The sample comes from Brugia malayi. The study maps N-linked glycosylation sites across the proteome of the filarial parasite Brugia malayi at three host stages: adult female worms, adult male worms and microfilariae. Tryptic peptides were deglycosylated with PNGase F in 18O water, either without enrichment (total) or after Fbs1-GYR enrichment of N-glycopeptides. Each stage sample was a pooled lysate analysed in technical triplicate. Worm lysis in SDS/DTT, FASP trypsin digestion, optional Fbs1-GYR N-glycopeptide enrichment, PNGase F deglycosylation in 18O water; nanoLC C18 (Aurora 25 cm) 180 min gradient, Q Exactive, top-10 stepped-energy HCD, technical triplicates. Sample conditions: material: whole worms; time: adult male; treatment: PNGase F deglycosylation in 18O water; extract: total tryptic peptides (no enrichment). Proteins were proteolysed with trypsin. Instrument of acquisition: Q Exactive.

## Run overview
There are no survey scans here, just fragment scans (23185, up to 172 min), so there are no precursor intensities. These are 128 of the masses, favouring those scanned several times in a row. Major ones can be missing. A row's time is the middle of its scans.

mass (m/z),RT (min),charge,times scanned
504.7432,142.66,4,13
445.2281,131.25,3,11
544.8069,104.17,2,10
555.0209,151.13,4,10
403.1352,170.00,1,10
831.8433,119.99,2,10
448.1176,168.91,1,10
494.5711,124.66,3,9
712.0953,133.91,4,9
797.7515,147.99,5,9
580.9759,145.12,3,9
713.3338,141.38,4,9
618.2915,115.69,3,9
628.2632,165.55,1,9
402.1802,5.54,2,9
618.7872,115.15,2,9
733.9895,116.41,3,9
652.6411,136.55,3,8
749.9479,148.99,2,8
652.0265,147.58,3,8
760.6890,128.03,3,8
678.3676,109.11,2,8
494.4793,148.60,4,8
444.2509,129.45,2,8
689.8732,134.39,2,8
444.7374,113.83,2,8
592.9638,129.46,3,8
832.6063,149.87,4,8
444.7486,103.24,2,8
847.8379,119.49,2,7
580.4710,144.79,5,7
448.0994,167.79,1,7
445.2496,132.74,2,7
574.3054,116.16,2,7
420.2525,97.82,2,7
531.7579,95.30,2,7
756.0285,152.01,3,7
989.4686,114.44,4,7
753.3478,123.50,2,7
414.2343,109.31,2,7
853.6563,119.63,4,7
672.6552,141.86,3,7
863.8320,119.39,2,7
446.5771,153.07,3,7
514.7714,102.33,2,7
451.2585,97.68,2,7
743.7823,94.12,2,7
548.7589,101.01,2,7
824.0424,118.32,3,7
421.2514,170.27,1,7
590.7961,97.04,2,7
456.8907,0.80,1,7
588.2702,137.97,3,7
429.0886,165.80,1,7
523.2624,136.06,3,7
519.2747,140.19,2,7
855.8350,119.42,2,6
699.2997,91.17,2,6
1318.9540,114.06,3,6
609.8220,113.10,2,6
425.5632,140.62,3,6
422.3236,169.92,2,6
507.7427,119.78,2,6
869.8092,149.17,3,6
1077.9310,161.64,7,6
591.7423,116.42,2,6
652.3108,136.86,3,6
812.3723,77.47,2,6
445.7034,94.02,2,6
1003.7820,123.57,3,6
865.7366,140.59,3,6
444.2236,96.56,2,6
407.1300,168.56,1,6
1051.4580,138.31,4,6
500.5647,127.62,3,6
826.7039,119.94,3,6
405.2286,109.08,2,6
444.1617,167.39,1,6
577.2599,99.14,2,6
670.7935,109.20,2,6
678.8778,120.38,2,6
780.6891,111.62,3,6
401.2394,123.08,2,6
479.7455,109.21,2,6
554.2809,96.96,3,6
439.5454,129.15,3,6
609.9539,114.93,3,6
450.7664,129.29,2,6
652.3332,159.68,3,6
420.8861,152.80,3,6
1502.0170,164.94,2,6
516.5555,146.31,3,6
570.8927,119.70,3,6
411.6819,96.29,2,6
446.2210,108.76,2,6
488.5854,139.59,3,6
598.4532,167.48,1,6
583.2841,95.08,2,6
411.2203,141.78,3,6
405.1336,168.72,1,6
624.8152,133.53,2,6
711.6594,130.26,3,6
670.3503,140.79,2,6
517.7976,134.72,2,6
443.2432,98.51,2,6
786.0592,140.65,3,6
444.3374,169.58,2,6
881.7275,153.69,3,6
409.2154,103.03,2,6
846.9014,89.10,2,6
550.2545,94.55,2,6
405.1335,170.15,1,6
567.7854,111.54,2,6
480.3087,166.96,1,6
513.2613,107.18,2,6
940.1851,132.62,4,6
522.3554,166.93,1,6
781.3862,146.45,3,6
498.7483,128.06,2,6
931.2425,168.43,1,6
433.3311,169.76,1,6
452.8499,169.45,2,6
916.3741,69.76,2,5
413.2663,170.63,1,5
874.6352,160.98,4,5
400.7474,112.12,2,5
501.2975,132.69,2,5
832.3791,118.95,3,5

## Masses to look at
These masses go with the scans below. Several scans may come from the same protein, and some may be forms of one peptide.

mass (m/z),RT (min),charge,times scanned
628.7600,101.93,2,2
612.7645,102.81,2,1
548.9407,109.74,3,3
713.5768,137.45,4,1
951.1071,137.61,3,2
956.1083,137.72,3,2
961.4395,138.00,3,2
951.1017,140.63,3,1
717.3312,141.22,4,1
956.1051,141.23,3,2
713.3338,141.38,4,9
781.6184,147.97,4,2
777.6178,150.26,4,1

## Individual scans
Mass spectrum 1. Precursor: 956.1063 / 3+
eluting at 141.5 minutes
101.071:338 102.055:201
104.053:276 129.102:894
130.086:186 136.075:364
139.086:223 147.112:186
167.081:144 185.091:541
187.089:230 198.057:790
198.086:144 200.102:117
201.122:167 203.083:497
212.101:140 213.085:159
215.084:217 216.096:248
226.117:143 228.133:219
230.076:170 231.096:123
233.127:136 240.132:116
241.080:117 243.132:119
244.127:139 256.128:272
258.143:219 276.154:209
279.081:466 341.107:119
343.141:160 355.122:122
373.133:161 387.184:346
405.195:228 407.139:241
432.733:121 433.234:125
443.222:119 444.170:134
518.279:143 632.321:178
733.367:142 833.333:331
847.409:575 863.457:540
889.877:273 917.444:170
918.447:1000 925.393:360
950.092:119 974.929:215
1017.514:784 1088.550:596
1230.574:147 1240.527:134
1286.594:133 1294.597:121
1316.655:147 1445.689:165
Top hit: MM[Oxidation]QTENDLDKAQEDLAVANTNLEEK (confidence 55%) / M[Oxidation]MQTENDLDKAQEDLAVANTNLEEK (confidence 45%)
From: Tropomyosin (Bma-lev-11, A0A4E9FPA0)
Peak labels, assuming the first:
101.071:338 [immonium Q] 102.055:201 [immonium E]
104.053:276 [immonium M] 129.102:894 [y1-H2O]
130.086:186 [y1-NH3] 136.075:364 [n/a]
139.086:223 [n/a] 147.112:186 [y1]
167.081:144 [n/a] 185.091:541 [n/a]
187.089:230 [n/a] 198.057:790 [n/a]
198.086:144 [int. NT-H2O] 200.102:117 [int. AQ]
201.122:167 [n/a] 203.083:497 [n/a]
212.101:140 [n/a] 213.085:159 [int. TE-H2O]
215.084:217 [b2-CH4SO] 216.096:248 [int. NT]
226.117:143 [n/a] 228.133:219 [int. NL]
230.076:170 [int. ND] 231.096:123 [int. TE]
233.127:136 [n/a] 240.132:116 [n/a]
241.080:117 [n/a] 243.132:119 [int. LE]
244.127:139 [int. DK] 256.128:272 [n/a]
258.143:219 [y2-H2O] 276.154:209 [y2]
279.081:466 [b2] 341.107:119 [n/a]
343.141:160 [b3-CH4SO] 355.122:122 [int. QED-H2O]
373.133:161 [int. QED] 387.184:346 [y3-H2O]
405.195:228 [y3] 407.139:241 [b3]
432.733:121 [n/a] 433.234:125 [n/a]
443.222:119 [int. DKAQ] 444.170:134 [int. AQED]
518.279:143 [y4] 632.321:178 [y5]
733.367:142 [y6] 833.333:331 [b14++]
847.409:575 [y7] 863.457:540 [n/a]
889.877:273 [b15++] 917.444:170 [n/a]
918.447:1000 [y8] 925.393:360 [b16++]
950.092:119 [prec-H2O+++] 974.929:215 [b17++]
1017.514:784 [y9] 1088.550:596 [y10]
1230.574:147 [y22++] 1240.527:134 [n/a]
1286.594:133 [n/a] 1294.597:121 [n/a]
1316.655:147 [y12] 1445.689:165 [y13]

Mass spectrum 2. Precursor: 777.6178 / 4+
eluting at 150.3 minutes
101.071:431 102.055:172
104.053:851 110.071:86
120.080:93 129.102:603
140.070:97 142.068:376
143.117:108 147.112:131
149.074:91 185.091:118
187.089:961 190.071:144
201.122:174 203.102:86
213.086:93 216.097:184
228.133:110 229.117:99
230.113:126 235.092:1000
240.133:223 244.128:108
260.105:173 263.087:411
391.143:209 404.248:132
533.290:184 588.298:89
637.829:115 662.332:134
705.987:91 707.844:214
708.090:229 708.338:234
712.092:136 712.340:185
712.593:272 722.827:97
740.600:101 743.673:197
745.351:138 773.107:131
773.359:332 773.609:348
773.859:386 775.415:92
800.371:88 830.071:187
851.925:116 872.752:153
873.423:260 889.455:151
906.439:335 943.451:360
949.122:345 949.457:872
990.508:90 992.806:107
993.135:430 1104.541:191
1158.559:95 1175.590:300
Top hit: MMQTENDLDKAQEDLAVANTNLEEKEK (confidence 99%)
From: Tropomyosin (Bma-lev-11, A0A4E9FPA0)
Peak labels:
101.071:431 [immonium Q] 102.055:172 [immonium E]
104.053:851 [immonium M] 110.071:86 [n/a]
120.080:93 [n/a] 129.102:603 [y1-H2O]
140.070:97 [n/a] 142.068:376 [n/a]
143.117:108 [n/a] 147.112:131 [y1]
149.074:91 [n/a] 185.091:118 [n/a]
187.089:961 [n/a] 190.071:144 [n/a]
201.122:174 [n/a] 203.102:86 [n/a]
213.086:93 [n/a] 216.097:184 [n/a]
228.133:110 [n/a] 229.117:99 [n/a]
230.113:126 [n/a] 235.092:1000 [a2]
240.133:223 [n/a] 244.128:108 [n/a]
260.105:173 [n/a] 263.087:411 [b2]
391.143:209 [b3] 404.248:132 [y3]
533.290:184 [y4] 588.298:89 [y10++]
637.829:115 [y11++] 662.332:134 [y5]
705.987:91 [n/a] 707.844:214 [n/a]
708.090:229 [n/a] 708.338:234 [n/a]
712.092:136 [y25++++] 712.340:185 [y25++++ M+1]
712.593:272 [y25++++ M+2] 722.827:97 [n/a]
740.600:101 [n/a] 743.673:197 [n/a]
745.351:138 [n/a] 773.107:131 [prec-H2O++++]
773.359:332 [prec-NH3++++] 773.609:348 [prec-NH3++++ M+1]
773.859:386 [prec-NH3++++ M+2] 775.415:92 [y6]
800.371:88 [n/a] 830.071:187 [n/a]
851.925:116 [y15++] 872.752:153 [y23+++]
873.423:260 [n/a] 889.455:151 [y7]
906.439:335 [y24+++] 943.451:360 [n/a]
949.122:345 [y25+++] 949.457:872 [y25+++ M+1]
990.508:90 [y8] 992.806:107 [y26+++]
993.135:430 [n/a] 1104.541:191 [y9]
1158.559:95 [y10-NH3] 1175.590:300 [y10]

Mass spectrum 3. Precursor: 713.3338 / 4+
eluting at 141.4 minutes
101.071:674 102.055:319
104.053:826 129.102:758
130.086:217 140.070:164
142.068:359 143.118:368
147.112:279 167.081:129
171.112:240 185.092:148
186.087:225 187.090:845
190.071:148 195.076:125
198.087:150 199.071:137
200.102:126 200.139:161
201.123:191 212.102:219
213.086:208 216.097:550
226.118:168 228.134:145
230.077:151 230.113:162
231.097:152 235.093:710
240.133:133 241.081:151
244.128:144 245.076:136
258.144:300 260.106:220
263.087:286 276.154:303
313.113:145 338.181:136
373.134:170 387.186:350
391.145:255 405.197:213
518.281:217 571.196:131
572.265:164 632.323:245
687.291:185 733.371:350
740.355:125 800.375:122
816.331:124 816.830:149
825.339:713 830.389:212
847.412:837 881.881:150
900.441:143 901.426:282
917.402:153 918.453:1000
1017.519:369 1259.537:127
Compared with scan 2, the neutral mass is about 257.14 Da lighter. Shared peaks include that scan's b2, b3 and y1. Moved by the same mass: scan 2's y4 to 276.154 (y2 here), y5 to 405.197 (y3 here), y6 to 518.281 (y4 here), y7 to 632.323 (y5 here), y8 to 733.371 (y6 here).
Top hit: MMQTENDLDKAQEDLAVANTNLEEK (confidence 99%)
From: Tropomyosin (Bma-lev-11, A0A4E9FPA0)
Peak labels:
101.071:674 [immonium Q] 102.055:319 [immonium E]
104.053:826 [immonium M] 129.102:758 [y1-H2O]
130.086:217 [y1-NH3] 140.070:164 [n/a]
142.068:359 [n/a] 143.118:368 [int. AV-CO]
147.112:279 [y1] 167.081:129 [n/a]
171.112:240 [int. AV] 185.092:148 [n/a]
186.087:225 [int. AN] 187.090:845 [n/a]
190.071:148 [n/a] 195.076:125 [n/a]
198.087:150 [int. NT-H2O] 199.071:137 [n/a]
200.102:126 [int. AQ] 200.139:161 [int. KA]
201.123:191 [n/a] 212.102:219 [int. QT-H2O]
213.086:208 [int. TE-H2O] 216.097:550 [int. NT]
226.118:168 [n/a] 228.134:145 [int. NL]
230.077:151 [int. ND] 230.113:162 [int. QT]
231.097:152 [int. TE] 235.093:710 [a2]
240.133:133 [n/a] 241.081:151 [n/a]
244.128:144 [int. DK] 245.076:136 [b2-H2O]
258.144:300 [y2-H2O] 260.106:220 [int. MQ]
263.087:286 [b2] 276.154:303 [y2]
313.113:145 [n/a] 338.181:136 [n/a]
373.134:170 [b3-H2O] 387.186:350 [y3-H2O]
391.145:255 [b3] 405.197:213 [y3]
518.281:217 [y4] 571.196:131 [n/a]
572.265:164 [n/a] 632.323:245 [y5]
687.291:185 [n/a] 733.371:350 [y6]
740.355:125 [n/a] 800.375:122 [n/a]
816.331:124 [b14-H2O++] 816.830:149 [b14-NH3++]
825.339:713 [b14++] 830.389:212 [y7-NH3]
847.412:837 [y7] 881.881:150 [b15++]
900.441:143 [y8-H2O] 901.426:282 [y8-NH3]
917.402:153 [b16++] 918.453:1000 [y8]
1017.519:369 [y9] 1259.537:127 [b11-H2O]

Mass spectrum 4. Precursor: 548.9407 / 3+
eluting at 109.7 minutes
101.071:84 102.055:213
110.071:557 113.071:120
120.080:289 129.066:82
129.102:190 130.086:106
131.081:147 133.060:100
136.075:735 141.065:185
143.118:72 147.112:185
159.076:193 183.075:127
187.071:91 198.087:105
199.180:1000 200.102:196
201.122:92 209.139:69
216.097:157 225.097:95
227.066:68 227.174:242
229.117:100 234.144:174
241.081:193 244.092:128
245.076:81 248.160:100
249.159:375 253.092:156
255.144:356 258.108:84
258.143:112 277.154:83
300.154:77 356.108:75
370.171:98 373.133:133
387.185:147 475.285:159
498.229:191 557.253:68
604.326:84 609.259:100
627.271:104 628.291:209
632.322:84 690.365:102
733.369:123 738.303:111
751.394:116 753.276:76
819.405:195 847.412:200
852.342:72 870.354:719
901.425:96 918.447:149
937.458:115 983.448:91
Against scan 3, this peptide measures about 1205.51 Da lighter. Recurring here: scan 3's y1, y5, y6, y7 and y8.
Top hit: AQEDLAVANTNLEEK (confidence 99%)
From: Tropomyosin (Bma-lev-11, A0A4E9FPA0)
Peak labels:
101.071:84 [immonium Q] 102.055:213 [immonium E]
110.071:557 [n/a] 113.071:120 [n/a]
120.080:289 [n/a] 129.066:82 [n/a]
129.102:190 [y1-H2O] 130.086:106 [y1-NH3]
131.081:147 [n/a] 133.060:100 [n/a]
136.075:735 [n/a] 141.065:185 [n/a]
143.118:72 [n/a] 147.112:185 [y1]
159.076:193 [n/a] 183.075:127 [b2-NH3]
187.071:91 [n/a] 198.087:105 [n/a]
199.180:1000 [n/a] 200.102:196 [b2]
201.122:92 [n/a] 209.139:69 [n/a]
216.097:157 [n/a] 225.097:95 [n/a]
227.066:68 [n/a] 227.174:242 [n/a]
229.117:100 [n/a] 234.144:174 [n/a]
241.081:193 [n/a] 244.092:128 [n/a]
245.076:81 [n/a] 248.160:100 [n/a]
249.159:375 [n/a] 253.092:156 [n/a]
255.144:356 [n/a] 258.108:84 [n/a]
258.143:112 [y2-H2O] 277.154:83 [n/a]
300.154:77 [n/a] 356.108:75 [n/a]
370.171:98 [n/a] 373.133:133 [n/a]
387.185:147 [y3-H2O] 475.285:159 [n/a]
498.229:191 [n/a] 557.253:68 [b5]
604.326:84 [n/a] 609.259:100 [n/a]
627.271:104 [n/a] 628.291:209 [b6]
632.322:84 [y5] 690.365:102 [n/a]
733.369:123 [y6] 738.303:111 [n/a]
751.394:116 [n/a] 753.276:76 [n/a]
819.405:195 [n/a] 847.412:200 [y7]
852.342:72 [n/a] 870.354:719 [n/a]
901.425:96 [y8-NH3] 918.447:149 [y8]
937.458:115 [n/a] 983.448:91 [n/a]
Likely also present: LIDQEGADHV [z=2] - 227.174 = b2, 255.144 = y2, 370.171 = y3, 498.229 = y5, 627.271 = y6, 870.354 = y8

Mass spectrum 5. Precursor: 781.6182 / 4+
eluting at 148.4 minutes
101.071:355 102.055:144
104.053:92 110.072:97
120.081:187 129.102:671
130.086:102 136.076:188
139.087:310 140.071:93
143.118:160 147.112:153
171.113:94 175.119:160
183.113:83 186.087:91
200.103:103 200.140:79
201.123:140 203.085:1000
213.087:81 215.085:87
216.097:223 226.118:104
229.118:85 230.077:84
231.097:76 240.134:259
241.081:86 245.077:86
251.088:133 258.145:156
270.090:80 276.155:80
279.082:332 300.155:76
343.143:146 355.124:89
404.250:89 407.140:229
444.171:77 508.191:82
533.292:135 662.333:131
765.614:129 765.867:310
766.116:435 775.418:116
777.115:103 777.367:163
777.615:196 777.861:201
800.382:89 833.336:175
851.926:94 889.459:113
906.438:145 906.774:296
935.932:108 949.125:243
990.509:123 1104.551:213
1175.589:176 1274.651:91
Relative to scan 2, this peptide measures about 16.00 Da heavier. Shared peaks include scan 2's y6, y7, y8, y9, y10, y15++, y24+++ and y25+++. Moved by the same mass: that scan's b2 to 279.082, b3 to 407.140.
Top hit: MM[Oxidation]QTENDLDKAQEDLAVANTNLEEKEK (confidence 60%) / M[Oxidation]MQTENDLDKAQEDLAVANTNLEEKEK (confidence 40%)
From: Tropomyosin (Bma-lev-11, A0A4E9FPA0)
Peak labels, assuming the first:
101.071:355 [immonium Q] 102.055:144 [immonium E]
104.053:92 [immonium M] 110.072:97 [n/a]
120.081:187 [n/a] 129.102:671 [y1-H2O]
130.086:102 [y1-NH3] 136.076:188 [n/a]
139.087:310 [n/a] 140.071:93 [n/a]
143.118:160 [n/a] 147.112:153 [y1]
171.113:94 [n/a] 175.119:160 [n/a]
183.113:83 [n/a] 186.087:91 [n/a]
200.103:103 [n/a] 200.140:79 [n/a]
201.123:140 [n/a] 203.085:1000 [n/a]
213.087:81 [n/a] 215.085:87 [b2-CH4SO]
216.097:223 [n/a] 226.118:104 [n/a]
229.118:85 [n/a] 230.077:84 [n/a]
231.097:76 [n/a] 240.134:259 [n/a]
241.081:86 [n/a] 245.077:86 [n/a]
251.088:133 [a2] 258.145:156 [y2-H2O]
270.090:80 [n/a] 276.155:80 [y2]
279.082:332 [b2] 300.155:76 [int. DLA]
343.143:146 [b3-CH4SO] 355.124:89 [n/a]
404.250:89 [y3] 407.140:229 [b3]
444.171:77 [int. AQED] 508.191:82 [b4]
533.292:135 [y4] 662.333:131 [y5]
765.614:129 [prec-CH4SO++++] 765.867:310 [prec-CH4SO++++ M+1]
766.116:435 [prec-CH4SO++++ M+2] 775.418:116 [y6]
777.115:103 [prec-H2O++++] 777.367:163 [prec-H2O++++ M+1]
777.615:196 [prec-H2O++++ M+2] 777.861:201 [prec-H2O++++ M+3]
800.382:89 [n/a] 833.336:175 [b14++]
851.926:94 [y15++] 889.459:113 [y7]
906.438:145 [y24+++] 906.774:296 [y24+++ M+1]
935.932:108 [n/a] 949.125:243 [y25+++]
990.509:123 [y8] 1104.551:213 [y9]
1175.589:176 [y10] 1274.651:91 [y11]

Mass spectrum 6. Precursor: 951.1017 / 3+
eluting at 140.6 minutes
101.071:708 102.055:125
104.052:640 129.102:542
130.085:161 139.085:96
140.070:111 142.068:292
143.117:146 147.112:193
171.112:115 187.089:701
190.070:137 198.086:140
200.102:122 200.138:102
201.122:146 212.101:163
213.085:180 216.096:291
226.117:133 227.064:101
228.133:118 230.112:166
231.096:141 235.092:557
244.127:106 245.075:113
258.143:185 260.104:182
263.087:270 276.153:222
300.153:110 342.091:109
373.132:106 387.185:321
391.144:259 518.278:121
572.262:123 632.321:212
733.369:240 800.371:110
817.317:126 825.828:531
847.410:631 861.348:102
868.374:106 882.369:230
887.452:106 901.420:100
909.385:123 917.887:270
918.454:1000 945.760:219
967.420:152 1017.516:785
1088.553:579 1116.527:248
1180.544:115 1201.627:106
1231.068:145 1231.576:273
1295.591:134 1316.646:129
Relative to scan 3, this peptide measures about 0.98 Da heavier. Recurring here: that scan's y1, y2, y4, y5, y6, y7, y8 and y9. Shifted by that mass, divided by the ion's charge: scan 3's b14++ to 825.828, b15++ to 882.369, b16++ to 917.887.
Top hit: MMQTEN[Deamidated]DLDKAQEDLAVANTNLEEK (confidence 75%) / MMQTENDLDKAQ[Deamidated]EDLAVANTNLEEK (confidence 25%)
From: Tropomyosin (Bma-lev-11, A0A4E9FPA0)
Peak labels, assuming the first:
101.071:708 [immonium Q] 102.055:125 [immonium E]
104.052:640 [immonium M] 129.102:542 [y1-H2O]
130.085:161 [y1-NH3] 139.085:96 [n/a]
140.070:111 [n/a] 142.068:292 [n/a]
143.117:146 [int. AV-CO] 147.112:193 [y1]
171.112:115 [int. AV] 187.089:701 [n/a]
190.070:137 [n/a] 198.086:140 [int. NT-H2O]
200.102:122 [int. AQ] 200.138:102 [int. KA]
201.122:146 [n/a] 212.101:163 [int. QT-H2O]
213.085:180 [int. TE-H2O] 216.096:291 [int. NT]
226.117:133 [n/a] 227.064:101 [n/a]
228.133:118 [int. NL] 230.112:166 [int. QT]
231.096:141 [int. TE] 235.092:557 [a2]
244.127:106 [int. DK] 245.075:113 [b2-H2O]
258.143:185 [y2-H2O] 260.104:182 [int. MQ]
263.087:270 [b2] 276.153:222 [y2]
300.153:110 [int. DLA] 342.091:109 [n/a]
373.132:106 [b3-H2O] 387.185:321 [y3-H2O]
391.144:259 [b3] 518.278:121 [y4]
572.262:123 [n/a] 632.321:212 [y5]
733.369:240 [y6] 800.371:110 [n/a]
817.317:126 [b14-NH3++] 825.828:531 [b14++]
847.410:631 [y7] 861.348:102 [n/a]
868.374:106 [n/a] 882.369:230 [b15++]
887.452:106 [n/a] 901.420:100 [y8-NH3]
909.385:123 [b16-NH3++] 917.887:270 [b16++]
918.454:1000 [y8] 945.760:219 [n/a]
967.420:152 [b17++] 1017.516:785 [y9]
1088.553:579 [y10] 1116.527:248 [n/a]
1180.544:115 [y21++] 1201.627:106 [y11]
1231.068:145 [y22++] 1231.576:273 [y22++ M+1]
1295.591:134 [n/a] 1316.646:129 [y12]

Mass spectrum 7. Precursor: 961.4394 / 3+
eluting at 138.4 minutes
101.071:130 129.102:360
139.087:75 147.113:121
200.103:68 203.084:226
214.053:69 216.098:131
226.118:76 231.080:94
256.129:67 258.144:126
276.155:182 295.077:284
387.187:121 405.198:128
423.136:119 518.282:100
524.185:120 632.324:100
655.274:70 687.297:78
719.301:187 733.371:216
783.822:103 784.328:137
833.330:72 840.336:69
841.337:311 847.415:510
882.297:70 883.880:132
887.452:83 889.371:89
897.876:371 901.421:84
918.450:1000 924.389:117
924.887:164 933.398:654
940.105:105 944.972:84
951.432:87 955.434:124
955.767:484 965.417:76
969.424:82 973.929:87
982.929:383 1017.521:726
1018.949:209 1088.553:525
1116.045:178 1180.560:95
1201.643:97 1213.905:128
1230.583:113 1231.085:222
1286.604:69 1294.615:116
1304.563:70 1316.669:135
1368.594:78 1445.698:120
Against scan 3, the neutral mass is about 31.99 Da heavier. Shared peaks include scan 3's y2, y3, y4, y5, y6, y7, y8 and y9. Moved by the same mass, divided by the ion's charge: scan 3's b2 to 295.077, b3 to 423.136, b14++ to 841.337, b15++ to 897.876, b16++ to 933.398.
Top hit: M[Oxidation]M[Oxidation]QTENDLDKAQEDLAVANTNLEEK (confidence 99%)
From: Tropomyosin (Bma-lev-11, A0A4E9FPA0)
Peak labels:
101.071:130 [immonium Q] 129.102:360 [y1-H2O]
139.087:75 [n/a] 147.113:121 [y1]
200.103:68 [int. AQ] 203.084:226 [n/a]
214.053:69 [n/a] 216.098:131 [int. NT]
226.118:76 [n/a] 231.080:94 [b2-CH4SO]
256.129:67 [n/a] 258.144:126 [y2-H2O]
276.155:182 [y2] 295.077:284 [b2]
387.187:121 [y3-H2O] 405.198:128 [y3]
423.136:119 [b3] 518.282:100 [y4]
524.185:120 [b4] 632.324:100 [y5]
655.274:70 [b11++] 687.297:78 [n/a]
719.301:187 [b12++] 733.371:216 [y6]
783.822:103 [b13++] 784.328:137 [b13++ M+1]
833.330:72 [n/a] 840.336:69 [n/a]
841.337:311 [b14++] 847.415:510 [y7]
882.297:70 [b7] 883.880:132 [n/a]
887.452:83 [n/a] 889.371:89 [b15-NH3++]
897.876:371 [b15++] 901.421:84 [y8-NH3]
918.450:1000 [y8] 924.389:117 [b16-H2O++]
924.887:164 [b16-NH3++] 933.398:654 [b16++]
940.105:105 [prec-CH4SO+++] 944.972:84 [n/a]
951.432:87 [n/a] 955.434:124 [prec-H2O+++]
955.767:484 [prec-NH3+++] 965.417:76 [n/a]
969.424:82 [n/a] 973.929:87 [b17-H2O++]
982.929:383 [b17++] 1017.521:726 [y9]
1018.949:209 [n/a] 1088.553:525 [y10]
1116.045:178 [n/a] 1180.560:95 [n/a]
1201.643:97 [y11] 1213.905:128 [n/a]
1230.583:113 [y22++] 1231.085:222 [y22++ M+1]
1286.604:69 [n/a] 1294.615:116 [y23++]
1304.563:70 [n/a] 1316.669:135 [y12]
1368.594:78 [b24++] 1445.698:120 [y13]

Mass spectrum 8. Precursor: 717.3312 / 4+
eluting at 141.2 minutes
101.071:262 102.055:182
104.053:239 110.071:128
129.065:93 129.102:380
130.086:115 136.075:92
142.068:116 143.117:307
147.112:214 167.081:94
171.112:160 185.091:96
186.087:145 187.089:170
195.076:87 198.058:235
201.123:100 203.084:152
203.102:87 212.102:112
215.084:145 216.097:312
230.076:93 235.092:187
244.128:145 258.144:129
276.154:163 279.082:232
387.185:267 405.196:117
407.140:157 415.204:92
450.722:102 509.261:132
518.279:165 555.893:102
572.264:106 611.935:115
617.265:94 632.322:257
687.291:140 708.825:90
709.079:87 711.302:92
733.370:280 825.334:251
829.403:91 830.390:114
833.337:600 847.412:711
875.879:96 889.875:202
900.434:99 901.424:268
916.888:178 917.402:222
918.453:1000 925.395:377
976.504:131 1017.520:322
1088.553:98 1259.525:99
Compared with scan 7, the neutral mass is about 16.00 Da lighter. Shared peaks include scan 7's y3, y4, y5, y6, y7, y8, y9 and y10. Moved by the same mass, divided by the ion's charge: scan 7's b2 to 279.082, b3 to 407.140, b12++ to 711.302, b14++ to 833.337, b15++ to 889.875.
Top hit: M[Oxidation]MQTENDLDKAQEDLAVANTNLEEK (confidence 55%) / MM[Oxidation]QTENDLDKAQEDLAVANTNLEEK (confidence 40%)
From: Tropomyosin (Bma-lev-11, A0A4E9FPA0)
Peak labels, assuming the first:
101.071:262 [immonium Q] 102.055:182 [immonium E]
104.053:239 [immonium M] 110.071:128 [n/a]
129.065:93 [n/a] 129.102:380 [y1-H2O]
130.086:115 [y1-NH3] 136.075:92 [n/a]
142.068:116 [n/a] 143.117:307 [int. AV-CO]
147.112:214 [y1] 167.081:94 [n/a]
171.112:160 [int. AV] 185.091:96 [n/a]
186.087:145 [int. AN] 187.089:170 [n/a]
195.076:87 [n/a] 198.058:235 [n/a]
201.123:100 [n/a] 203.084:152 [n/a]
203.102:87 [y3++] 212.102:112 [n/a]
215.084:145 [b2-CH4SO] 216.097:312 [int. NT]
230.076:93 [int. ND] 235.092:187 [n/a]
244.128:145 [int. DK] 258.144:129 [y2-H2O]
276.154:163 [y2] 279.082:232 [b2]
387.185:267 [y3-H2O] 405.196:117 [y3]
407.140:157 [b3] 415.204:92 [y7-H2O++]
450.722:102 [y8-H2O++] 509.261:132 [y9++]
518.279:165 [y4] 555.893:102 [n/a]
572.264:106 [n/a] 611.935:115 [n/a]
617.265:94 [n/a] 632.322:257 [y5]
687.291:140 [n/a] 708.825:90 [n/a]
709.079:87 [n/a] 711.302:92 [b12++]
733.370:280 [y6] 825.334:251 [n/a]
829.403:91 [y7-H2O] 830.390:114 [y7-NH3]
833.337:600 [b14++] 847.412:711 [y7]
875.879:96 [n/a] 889.875:202 [b15++]
900.434:99 [y8-H2O] 901.424:268 [y8-NH3]
916.888:178 [b16-NH3++] 917.402:222 [n/a]
918.453:1000 [y8] 925.395:377 [b16++]
976.504:131 [n/a] 1017.520:322 [y9]
1088.553:98 [y10] 1259.525:99 [n/a]

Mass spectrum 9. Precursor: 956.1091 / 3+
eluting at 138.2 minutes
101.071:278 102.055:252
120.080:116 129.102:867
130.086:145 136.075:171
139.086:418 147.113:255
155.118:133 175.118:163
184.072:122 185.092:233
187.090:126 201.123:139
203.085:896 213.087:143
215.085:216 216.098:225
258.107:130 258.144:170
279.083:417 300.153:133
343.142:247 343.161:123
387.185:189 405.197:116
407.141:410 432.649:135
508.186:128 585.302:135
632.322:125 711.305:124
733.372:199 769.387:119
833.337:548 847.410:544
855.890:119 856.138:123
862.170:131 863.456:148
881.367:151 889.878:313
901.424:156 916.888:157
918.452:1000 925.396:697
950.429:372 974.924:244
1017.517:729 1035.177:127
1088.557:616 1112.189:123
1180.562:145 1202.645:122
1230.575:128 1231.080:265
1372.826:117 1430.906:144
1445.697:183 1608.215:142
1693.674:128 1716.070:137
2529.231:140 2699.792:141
Against scan 7, the neutral mass is about 15.99 Da lighter. Recurring here: that scan's y5, y6, y7, y8, y9, y10, y13 and y22++. Shifted by that mass, divided by the ion's charge: that scan's b2 to 279.083, b3 to 407.141, b4 to 508.186, b12++ to 711.305, b14++ to 833.337.
Top hit: M[Oxidation]MQTENDLDKAQEDLAVANTNLEEK (confidence 55%) / MM[Oxidation]QTENDLDKAQEDLAVANTNLEEK (confidence 40%)
From: Tropomyosin (Bma-lev-11, A0A4E9FPA0)
Peak labels, assuming the first:
101.071:278 [immonium Q] 102.055:252 [immonium E]
120.080:116 [n/a] 129.102:867 [y1-H2O]
130.086:145 [y1-NH3] 136.075:171 [n/a]
139.086:418 [n/a] 147.113:255 [y1]
155.118:133 [n/a] 175.118:163 [n/a]
184.072:122 [n/a] 185.092:233 [n/a]
187.090:126 [n/a] 201.123:139 [n/a]
203.085:896 [n/a] 213.087:143 [n/a]
215.085:216 [b2-CH4SO] 216.098:225 [int. NT]
258.107:130 [int. QE] 258.144:170 [y2-H2O]
279.083:417 [b2] 300.153:133 [int. DLA]
343.142:247 [b3-CH4SO] 343.161:123 [int. NDL]
387.185:189 [y3-H2O] 405.197:116 [y3]
407.141:410 [b3] 432.649:135 [n/a]
508.186:128 [b4] 585.302:135 [n/a]
632.322:125 [y5] 711.305:124 [b12++]
733.372:199 [y6] 769.387:119 [n/a]
833.337:548 [b14++] 847.410:544 [y7]
855.890:119 [n/a] 856.138:123 [n/a]
862.170:131 [n/a] 863.456:148 [n/a]
881.367:151 [b15-NH3++] 889.878:313 [b15++]
901.424:156 [y8-NH3] 916.888:157 [b16-NH3++]
918.452:1000 [y8] 925.396:697 [b16++]
950.429:372 [prec-NH3+++] 974.924:244 [b17++]
1017.517:729 [y9] 1035.177:127 [n/a]
1088.557:616 [y10] 1112.189:123 [n/a]
1180.562:145 [n/a] 1202.645:122 [n/a]
1230.575:128 [y22++] 1231.080:265 [y22++ M+1]
1372.826:117 [n/a] 1430.906:144 [n/a]
1445.697:183 [y13] 1608.215:142 [n/a]
1693.674:128 [n/a] 1716.070:137 [n/a]
2529.231:140 [n/a] 2699.792:141 [n/a]

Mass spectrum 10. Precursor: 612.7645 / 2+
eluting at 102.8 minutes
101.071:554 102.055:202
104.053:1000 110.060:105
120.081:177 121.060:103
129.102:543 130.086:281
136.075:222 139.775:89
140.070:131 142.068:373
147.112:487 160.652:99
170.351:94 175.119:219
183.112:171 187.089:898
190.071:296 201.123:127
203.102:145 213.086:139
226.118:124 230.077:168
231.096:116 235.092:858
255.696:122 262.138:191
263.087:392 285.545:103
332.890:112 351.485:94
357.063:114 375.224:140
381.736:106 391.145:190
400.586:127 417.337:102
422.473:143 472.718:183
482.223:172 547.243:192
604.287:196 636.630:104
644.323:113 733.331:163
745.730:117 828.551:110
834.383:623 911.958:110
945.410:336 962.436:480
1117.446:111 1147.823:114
Against scan 3, this peptide measures about 1625.79 Da lighter. Shared peaks include that scan's b2, b3 and y1.
Top hit: MMQTENDLDK (confidence 99%)
From: Tropomyosin (Bma-lev-11, A0A4E9FPA0)
Peak labels:
101.071:554 [immonium Q] 102.055:202 [immonium E]
104.053:1000 [immonium M] 110.060:105 [n/a]
120.081:177 [n/a] 121.060:103 [n/a]
129.102:543 [y1-H2O] 130.086:281 [y1-NH3]
136.075:222 [n/a] 139.775:89 [n/a]
140.070:131 [n/a] 142.068:373 [n/a]
147.112:487 [y1] 160.652:99 [n/a]
170.351:94 [n/a] 175.119:219 [n/a]
183.112:171 [n/a] 187.089:898 [n/a]
190.071:296 [n/a] 201.123:127 [n/a]
203.102:145 [int. TE-CO] 213.086:139 [int. TE-H2O]
226.118:124 [n/a] 230.077:168 [int. ND]
231.096:116 [int. TE] 235.092:858 [a2]
255.696:122 [n/a] 262.138:191 [y2]
263.087:392 [b2] 285.545:103 [n/a]
332.890:112 [n/a] 351.485:94 [n/a]
357.063:114 [n/a] 375.224:140 [y3]
381.736:106 [n/a] 391.145:190 [b3]
400.586:127 [n/a] 417.337:102 [n/a]
422.473:143 [n/a] 472.718:183 [y8-H2O++]
482.223:172 [n/a] 547.243:192 [y9++]
604.287:196 [y5] 636.630:104 [n/a]
644.323:113 [n/a] 733.331:163 [y6]
745.730:117 [n/a] 828.551:110 [n/a]
834.383:623 [y7] 911.958:110 [n/a]
945.410:336 [y8-NH3] 962.436:480 [y8]
1117.446:111 [n/a] 1147.823:114 [n/a]

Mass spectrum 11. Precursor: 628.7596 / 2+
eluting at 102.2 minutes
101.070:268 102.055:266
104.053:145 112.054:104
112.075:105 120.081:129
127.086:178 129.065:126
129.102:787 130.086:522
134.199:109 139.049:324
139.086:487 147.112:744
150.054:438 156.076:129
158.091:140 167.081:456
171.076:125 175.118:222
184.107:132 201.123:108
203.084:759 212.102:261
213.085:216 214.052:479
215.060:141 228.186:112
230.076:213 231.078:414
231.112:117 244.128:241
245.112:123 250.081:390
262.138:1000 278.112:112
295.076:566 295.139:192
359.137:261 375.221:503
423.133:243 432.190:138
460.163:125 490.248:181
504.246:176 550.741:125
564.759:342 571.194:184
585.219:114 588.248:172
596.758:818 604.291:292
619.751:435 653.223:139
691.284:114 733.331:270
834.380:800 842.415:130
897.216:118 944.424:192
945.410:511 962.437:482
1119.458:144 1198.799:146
Relative to scan 10, this peptide measures about 31.99 Da heavier. Recurring here: that scan's y1, y2, y3, y5, y6, y7 and y8. Shifted by that mass: scan 10's b2 to 295.076, b3 to 423.133.
Top hit: M[Oxidation]M[Oxidation]QTENDLDK (confidence 99%)
From: Tropomyosin (Bma-lev-11, A0A4E9FPA0)
Peak labels:
101.070:268 [immonium Q] 102.055:266 [immonium E]
104.053:145 [immonium M] 112.054:104 [n/a]
112.075:105 [n/a] 120.081:129 [n/a]
127.086:178 [n/a] 129.065:126 [n/a]
129.102:787 [y1-H2O] 130.086:522 [y1-NH3]
134.199:109 [n/a] 139.049:324 [n/a]
139.086:487 [n/a] 147.112:744 [y1]
150.054:438 [n/a] 156.076:129 [n/a]
158.091:140 [n/a] 167.081:456 [n/a]
171.076:125 [n/a] 175.118:222 [n/a]
184.107:132 [n/a] 201.123:108 [n/a]
203.084:759 [n/a] 212.102:261 [n/a]
213.085:216 [n/a] 214.052:479 [n/a]
215.060:141 [n/a] 228.186:112 [n/a]
230.076:213 [n/a] 231.078:414 [b2-CH4SO]
231.112:117 [n/a] 244.128:241 [y2-H2O]
245.112:123 [y2-NH3] 250.081:390 [n/a]
262.138:1000 [y2] 278.112:112 [n/a]
295.076:566 [b2] 295.139:192 [n/a]
359.137:261 [b3-CH4SO] 375.221:503 [y3]
423.133:243 [b3] 432.190:138 [n/a]
460.163:125 [int. TEND] 490.248:181 [y4]
504.246:176 [n/a] 550.741:125 [n/a]
564.759:342 [n/a] 571.194:184 [n/a]
585.219:114 [n/a] 588.248:172 [n/a]
596.758:818 [prec-CH4SO++] 604.291:292 [y5]
619.751:435 [prec-H2O++] 653.223:139 [b5]
691.284:114 [n/a] 733.331:270 [y6]
834.380:800 [y7] 842.415:130 [n/a]
897.216:118 [n/a] 944.424:192 [y8-H2O]
945.410:511 [y8-NH3] 962.437:482 [y8]
1119.458:144 [n/a] 1198.799:146 [n/a]

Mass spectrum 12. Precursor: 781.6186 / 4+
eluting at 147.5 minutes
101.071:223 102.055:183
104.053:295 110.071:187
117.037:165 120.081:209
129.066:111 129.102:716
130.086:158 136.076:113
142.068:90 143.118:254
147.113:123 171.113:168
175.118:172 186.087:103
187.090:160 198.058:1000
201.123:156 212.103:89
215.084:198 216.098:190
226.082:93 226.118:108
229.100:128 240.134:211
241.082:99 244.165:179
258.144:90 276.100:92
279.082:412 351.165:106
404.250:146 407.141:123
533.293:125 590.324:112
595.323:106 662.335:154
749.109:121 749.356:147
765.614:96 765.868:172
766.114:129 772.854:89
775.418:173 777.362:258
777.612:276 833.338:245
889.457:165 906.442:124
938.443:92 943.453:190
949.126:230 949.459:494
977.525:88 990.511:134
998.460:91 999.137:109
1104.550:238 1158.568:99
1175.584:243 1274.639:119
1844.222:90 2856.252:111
Against scan 2, the neutral mass is about 16.00 Da heavier. Shared peaks include that scan's y5, y6, y7, y8, y9, y10, y24+++ and y25+++. Moved by the same mass: that scan's b2 to 279.082, b3 to 407.141.
Top hit: MM[Oxidation]QTENDLDKAQEDLAVANTNLEEKEK (confidence 65%) / M[Oxidation]MQTENDLDKAQEDLAVANTNLEEKEK (confidence 30%)
From: Tropomyosin (Bma-lev-11, A0A4E9FPA0)
Peak labels, assuming the first:
101.071:223 [immonium Q] 102.055:183 [immonium E]
104.053:295 [immonium M] 110.071:187 [n/a]
117.037:165 [n/a] 120.081:209 [n/a]
129.066:111 [n/a] 129.102:716 [y1-H2O]
130.086:158 [y1-NH3] 136.076:113 [n/a]
142.068:90 [n/a] 143.118:254 [n/a]
147.113:123 [y1] 171.113:168 [n/a]
175.118:172 [n/a] 186.087:103 [n/a]
187.090:160 [n/a] 198.058:1000 [n/a]
201.123:156 [n/a] 212.103:89 [n/a]
215.084:198 [b2-CH4SO] 216.098:190 [n/a]
226.082:93 [n/a] 226.118:108 [n/a]
229.100:128 [n/a] 240.134:211 [n/a]
241.082:99 [n/a] 244.165:179 [n/a]
258.144:90 [y2-H2O] 276.100:92 [n/a]
279.082:412 [b2] 351.165:106 [n/a]
404.250:146 [y3] 407.141:123 [b3]
533.293:125 [y4] 590.324:112 [n/a]
595.323:106 [n/a] 662.335:154 [y5]
749.109:121 [n/a] 749.356:147 [n/a]
765.614:96 [prec-CH4SO++++] 765.868:172 [prec-CH4SO++++ M+1]
766.114:129 [prec-CH4SO++++ M+2] 772.854:89 [n/a]
775.418:173 [y6] 777.362:258 [prec-NH3++++]
777.612:276 [prec-NH3++++ M+1] 833.338:245 [b14++]
889.457:165 [y7] 906.442:124 [y24+++]
938.443:92 [n/a] 943.453:190 [n/a]
949.126:230 [y25+++] 949.459:494 [y25+++ M+1]
977.525:88 [n/a] 990.511:134 [y8]
998.460:91 [n/a] 999.137:109 [n/a]
1104.550:238 [y9] 1158.568:99 [y10-NH3]
1175.584:243 [y10] 1274.639:119 [n/a]
1844.222:90 [n/a] 2856.252:111 [n/a]

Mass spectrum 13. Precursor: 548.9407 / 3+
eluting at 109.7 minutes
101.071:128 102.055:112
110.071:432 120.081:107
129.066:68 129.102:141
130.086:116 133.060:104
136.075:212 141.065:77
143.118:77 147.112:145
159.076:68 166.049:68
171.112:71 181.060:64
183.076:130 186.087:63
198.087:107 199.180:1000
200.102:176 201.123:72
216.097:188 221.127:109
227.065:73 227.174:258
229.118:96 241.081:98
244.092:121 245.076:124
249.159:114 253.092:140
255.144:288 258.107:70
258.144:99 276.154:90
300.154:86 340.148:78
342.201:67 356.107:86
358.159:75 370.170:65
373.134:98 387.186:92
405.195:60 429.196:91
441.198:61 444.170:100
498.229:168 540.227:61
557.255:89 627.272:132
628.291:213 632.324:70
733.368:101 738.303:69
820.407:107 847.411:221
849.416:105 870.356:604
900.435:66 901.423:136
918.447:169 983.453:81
The same precursor as scan 4 and at about the same time. Recurring here: that scan's b2, b5, b6, y1, y5, y6, y7 and y8.
Top hit: AQEDLAVANTNLEEK (confidence 99%)
From: Tropomyosin (Bma-lev-11, A0A4E9FPA0)
Peak labels:
101.071:128 [immonium Q] 102.055:112 [immonium E]
110.071:432 [n/a] 120.081:107 [n/a]
129.066:68 [n/a] 129.102:141 [y1-H2O]
130.086:116 [y1-NH3] 133.060:104 [n/a]
136.075:212 [n/a] 141.065:77 [n/a]
143.118:77 [n/a] 147.112:145 [y1]
159.076:68 [n/a] 166.049:68 [n/a]
171.112:71 [n/a] 181.060:64 [n/a]
183.076:130 [b2-NH3] 186.087:63 [n/a]
198.087:107 [n/a] 199.180:1000 [n/a]
200.102:176 [b2] 201.123:72 [n/a]
216.097:188 [n/a] 221.127:109 [n/a]
227.065:73 [n/a] 227.174:258 [n/a]
229.118:96 [n/a] 241.081:98 [n/a]
244.092:121 [n/a] 245.076:124 [n/a]
249.159:114 [n/a] 253.092:140 [n/a]
255.144:288 [n/a] 258.107:70 [n/a]
258.144:99 [y2-H2O] 276.154:90 [y2]
300.154:86 [int. DLA] 340.148:78 [int. EDL-H2O]
342.201:67 [n/a] 356.107:86 [n/a]
358.159:75 [int. EDL] 370.170:65 [n/a]
373.134:98 [int. QED] 387.186:92 [y3-H2O]
405.195:60 [y3] 429.196:91 [int. EDLA]
441.198:61 [n/a] 444.170:100 [b4]
498.229:168 [n/a] 540.227:61 [b5-NH3]
557.255:89 [b5] 627.272:132 [n/a]
628.291:213 [b6] 632.324:70 [y5]
733.368:101 [y6] 738.303:69 [n/a]
820.407:107 [n/a] 847.411:221 [y7]
849.416:105 [n/a] 870.356:604 [n/a]
900.435:66 [y8-H2O] 901.423:136 [y8-NH3]
918.447:169 [y8] 983.453:81 [n/a]
Likely also present: LIDQEGADHV [z=2] - 227.174 = b2, 255.144 = y2, 342.201 = b3, 370.170 = y3, 498.229 = y5, 627.272 = y6, 870.356 = y8

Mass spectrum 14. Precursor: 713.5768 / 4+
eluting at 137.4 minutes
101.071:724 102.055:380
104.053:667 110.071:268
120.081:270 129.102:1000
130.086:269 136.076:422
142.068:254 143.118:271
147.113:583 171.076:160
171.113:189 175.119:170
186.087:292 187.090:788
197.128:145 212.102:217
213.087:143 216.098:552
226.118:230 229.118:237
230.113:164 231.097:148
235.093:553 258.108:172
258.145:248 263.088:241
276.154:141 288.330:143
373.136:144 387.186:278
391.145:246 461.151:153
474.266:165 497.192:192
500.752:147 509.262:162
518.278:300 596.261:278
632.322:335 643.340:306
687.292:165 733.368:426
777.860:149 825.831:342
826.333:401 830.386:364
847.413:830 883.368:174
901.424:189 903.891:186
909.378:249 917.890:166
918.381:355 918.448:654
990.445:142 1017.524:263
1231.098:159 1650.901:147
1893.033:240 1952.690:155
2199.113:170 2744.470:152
Relative to scan 3, this peptide measures about 0.97 Da heavier. Recurring here: that scan's y1, y2, y4, y5, y6, y7, y8 and y9. Moved by the same mass, divided by the ion's charge: that scan's b14++ to 825.831, b16++ to 917.890.
Top hit: MMQTEN[Deamidated]DLDKAQEDLAVANTNLEEK (confidence 70%) / MMQTENDLDKAQ[Deamidated]EDLAVANTNLEEK (confidence 5%)
From: Tropomyosin (Bma-lev-11, A0A4E9FPA0), if the peptide is right
Peak labels, assuming the first:
101.071:724 [immonium Q] 102.055:380 [immonium E]
104.053:667 [immonium M] 110.071:268 [n/a]
120.081:270 [n/a] 129.102:1000 [y1-H2O]
130.086:269 [y1-NH3] 136.076:422 [n/a]
142.068:254 [n/a] 143.118:271 [int. AV-CO]
147.113:583 [y1] 171.076:160 [n/a]
171.113:189 [int. AV] 175.119:170 [n/a]
186.087:292 [int. AN] 187.090:788 [n/a]
197.128:145 [n/a] 212.102:217 [int. QT-H2O]
213.087:143 [int. TE-H2O] 216.098:552 [int. NT]
226.118:230 [n/a] 229.118:237 [int. DL]
230.113:164 [int. QT] 231.097:148 [int. TE]
235.093:553 [a2] 258.108:172 [int. QE]
258.145:248 [y2-H2O] 263.088:241 [b2]
276.154:141 [y2] 288.330:143 [n/a]
373.136:144 [b3-H2O] 387.186:278 [y3-H2O]
391.145:246 [b3] 461.151:153 [int. TEN[Deamidated]D]
474.266:165 [n/a] 497.192:192 [n/a]
500.752:147 [y9-NH3++] 509.262:162 [y9++]
518.278:300 [y4] 596.261:278 [n/a]
632.322:335 [y5] 643.340:306 [n/a]
687.292:165 [n/a] 733.368:426 [y6]
777.860:149 [n/a] 825.831:342 [b14++]
826.333:401 [b14++ M+1] 830.386:364 [y7-NH3]
847.413:830 [y7] 883.368:174 [n/a]
901.424:189 [y8-NH3] 903.891:186 [n/a]
909.378:249 [b16-NH3++] 917.890:166 [b16++]
918.381:355 [n/a] 918.448:654 [y8]
990.445:142 [n/a] 1017.524:263 [y9]
1231.098:159 [n/a] 1650.901:147 [n/a]
1893.033:240 [n/a] 1952.690:155 [n/a]
2199.113:170 [n/a] 2744.470:152 [n/a]

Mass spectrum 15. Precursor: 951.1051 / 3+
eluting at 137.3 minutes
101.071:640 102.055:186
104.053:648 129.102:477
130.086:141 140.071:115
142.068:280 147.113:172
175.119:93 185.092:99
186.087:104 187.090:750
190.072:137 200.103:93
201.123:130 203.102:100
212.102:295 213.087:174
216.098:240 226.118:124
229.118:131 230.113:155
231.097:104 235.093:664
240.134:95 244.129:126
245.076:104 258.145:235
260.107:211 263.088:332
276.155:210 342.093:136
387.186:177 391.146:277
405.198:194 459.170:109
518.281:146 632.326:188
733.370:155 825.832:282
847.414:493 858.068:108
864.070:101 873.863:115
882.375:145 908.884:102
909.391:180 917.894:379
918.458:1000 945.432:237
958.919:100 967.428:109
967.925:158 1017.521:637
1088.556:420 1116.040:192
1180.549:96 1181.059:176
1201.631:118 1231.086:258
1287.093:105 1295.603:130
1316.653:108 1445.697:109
Relative to scan 3, this peptide measures about 0.99 Da heavier. Recurring here: scan 3's y2, y3, y4, y5, y6, y7, y8 and y9. Moved by the same mass, divided by the ion's charge: that scan's b14++ to 825.832, b15++ to 882.375, b16++ to 917.894.
Top hit: MMQTEN[Deamidated]DLDKAQEDLAVANTNLEEK (confidence 85%) / MMQTENDLDKAQ[Deamidated]EDLAVANTNLEEK (confidence 10%)
From: Tropomyosin (Bma-lev-11, A0A4E9FPA0)
Peak labels, assuming the first:
101.071:640 [immonium Q] 102.055:186 [immonium E]
104.053:648 [immonium M] 129.102:477 [y1-H2O]
130.086:141 [y1-NH3] 140.071:115 [n/a]
142.068:280 [n/a] 147.113:172 [y1]
175.119:93 [n/a] 185.092:99 [n/a]
186.087:104 [int. AN] 187.090:750 [n/a]
190.072:137 [n/a] 200.103:93 [int. AQ]
201.123:130 [int. DL-CO] 203.102:100 [y3++]
212.102:295 [int. QT-H2O] 213.087:174 [int. TE-H2O]
216.098:240 [int. NT] 226.118:124 [n/a]
229.118:131 [int. DL] 230.113:155 [int. QT]
231.097:104 [int. TE] 235.093:664 [a2]
240.134:95 [n/a] 244.129:126 [int. DK]
245.076:104 [b2-H2O] 258.145:235 [y2-H2O]
260.107:211 [int. MQ] 263.088:332 [b2]
276.155:210 [y2] 342.093:136 [n/a]
387.186:177 [y3-H2O] 391.146:277 [b3]
405.198:194 [y3] 459.170:109 [int. N[Deamidated]DLD]
518.281:146 [y4] 632.326:188 [y5]
733.370:155 [y6] 825.832:282 [b14++]
847.414:493 [y7] 858.068:108 [n/a]
864.070:101 [n/a] 873.863:115 [b15-NH3++]
882.375:145 [b15++] 908.884:102 [b16-H2O++]
909.391:180 [b16-H2O++ M+1] 917.894:379 [b16++]
918.458:1000 [y8] 945.432:237 [prec-NH3+++]
958.919:100 [b17-NH3++] 967.428:109 [b17++]
967.925:158 [b17++ M+1] 1017.521:637 [y9]
1088.556:420 [y10] 1116.040:192 [y20++]
1180.549:96 [y21++] 1181.059:176 [y21++ M+1]
1201.631:118 [y11] 1231.086:258 [y22++]
1287.093:105 [n/a] 1295.603:130 [n/a]
1316.653:108 [n/a] 1445.697:109 [y13]

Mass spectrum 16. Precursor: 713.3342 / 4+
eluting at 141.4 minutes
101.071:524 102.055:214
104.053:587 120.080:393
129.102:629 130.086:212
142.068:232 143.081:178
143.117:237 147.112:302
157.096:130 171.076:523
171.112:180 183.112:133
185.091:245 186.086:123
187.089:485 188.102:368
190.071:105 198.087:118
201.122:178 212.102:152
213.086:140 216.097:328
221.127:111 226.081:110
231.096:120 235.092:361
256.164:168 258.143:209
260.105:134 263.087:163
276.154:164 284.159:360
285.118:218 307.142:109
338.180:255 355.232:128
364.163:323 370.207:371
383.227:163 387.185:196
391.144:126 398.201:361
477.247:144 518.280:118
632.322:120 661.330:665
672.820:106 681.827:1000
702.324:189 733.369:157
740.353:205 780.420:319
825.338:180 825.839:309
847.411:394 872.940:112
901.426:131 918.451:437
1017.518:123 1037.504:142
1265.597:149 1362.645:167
The same precursor as scan 3 and at about the same time. Recurring here: that scan's y1, y2, y4, y5, y6, y7, y8 and y9.
Top hit: MMQTENDLDKAQEDLAVANTNLEEK (confidence 90%)
From: Tropomyosin (Bma-lev-11, A0A4E9FPA0)
Peak labels:
101.071:524 [immonium Q] 102.055:214 [immonium E]
104.053:587 [immonium M] 120.080:393 [n/a]
129.102:629 [y1-H2O] 130.086:212 [y1-NH3]
142.068:232 [n/a] 143.081:178 [n/a]
143.117:237 [n/a] 147.112:302 [y1]
157.096:130 [n/a] 171.076:523 [n/a]
171.112:180 [n/a] 183.112:133 [n/a]
185.091:245 [n/a] 186.086:123 [n/a]
187.089:485 [n/a] 188.102:368 [n/a]
190.071:105 [n/a] 198.087:118 [n/a]
201.122:178 [n/a] 212.102:152 [n/a]
213.086:140 [n/a] 216.097:328 [n/a]
221.127:111 [n/a] 226.081:110 [n/a]
231.096:120 [n/a] 235.092:361 [a2]
256.164:168 [n/a] 258.143:209 [y2-H2O]
260.105:134 [n/a] 263.087:163 [b2]
276.154:164 [y2] 284.159:360 [n/a]
285.118:218 [n/a] 307.142:109 [n/a]
338.180:255 [n/a] 355.232:128 [int. LAVA]
364.163:323 [n/a] 370.207:371 [n/a]
383.227:163 [n/a] 387.185:196 [y3-H2O]
391.144:126 [b3] 398.201:361 [n/a]
477.247:144 [n/a] 518.280:118 [y4]
632.322:120 [y5] 661.330:665 [n/a]
672.820:106 [n/a] 681.827:1000 [n/a]
702.324:189 [n/a] 733.369:157 [y6]
740.353:205 [n/a] 780.420:319 [n/a]
825.338:180 [b14++] 825.839:309 [b14++ M+1]
847.411:394 [y7] 872.940:112 [n/a]
901.426:131 [y8-NH3] 918.451:437 [y8]
1017.518:123 [y9] 1037.504:142 [n/a]
1265.597:149 [n/a] 1362.645:167 [n/a]

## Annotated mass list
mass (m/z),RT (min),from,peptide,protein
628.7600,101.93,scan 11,M[Oxidation]M[Oxidation]QTENDLDK,Bma-lev-11
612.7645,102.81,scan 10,MMQTENDLDK,Bma-lev-11
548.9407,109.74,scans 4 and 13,AQEDLAVANTNLEEK,Bma-lev-11
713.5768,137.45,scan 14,MMQTEN[Deamidated]DLDKAQEDLAVANTNLEEK (uncertain),"Bma-lev-11, if the peptide is right"
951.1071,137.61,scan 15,MMQTEN[Deamidated]DLDKAQEDLAVANTNLEEK (site uncertain),Bma-lev-11
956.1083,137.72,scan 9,M[Oxidation]MQTENDLDKAQEDLAVANTNLEEK (site uncertain),Bma-lev-11
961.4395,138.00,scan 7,M[Oxidation]M[Oxidation]QTENDLDKAQEDLAVANTNLEEK,Bma-lev-11
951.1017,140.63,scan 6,MMQTEN[Deamidated]DLDKAQEDLAVANTNLEEK (site uncertain),Bma-lev-11
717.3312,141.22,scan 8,M[Oxidation]MQTENDLDKAQEDLAVANTNLEEK (site uncertain),Bma-lev-11
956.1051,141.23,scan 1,MM[Oxidation]QTENDLDKAQEDLAVANTNLEEK (site uncertain),Bma-lev-11
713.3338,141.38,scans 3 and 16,MMQTENDLDKAQEDLAVANTNLEEK,Bma-lev-11
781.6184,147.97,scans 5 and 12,MM[Oxidation]QTENDLDKAQEDLAVANTNLEEKEK (site uncertain),Bma-lev-11
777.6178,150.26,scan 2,MMQTENDLDKAQEDLAVANTNLEEKEK,Bma-lev-11

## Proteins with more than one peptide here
- Scans 1, 2, 3, 4, 5, 6, 7, 8, 9, 10, 11, 12, 13, 15 and 16: 4 peptides of Tropomyosin (Bma-lev-11, A0A4E9FPA0). These scans cover residues 50-76 of its 103 residues. Scan 14 may belong here too.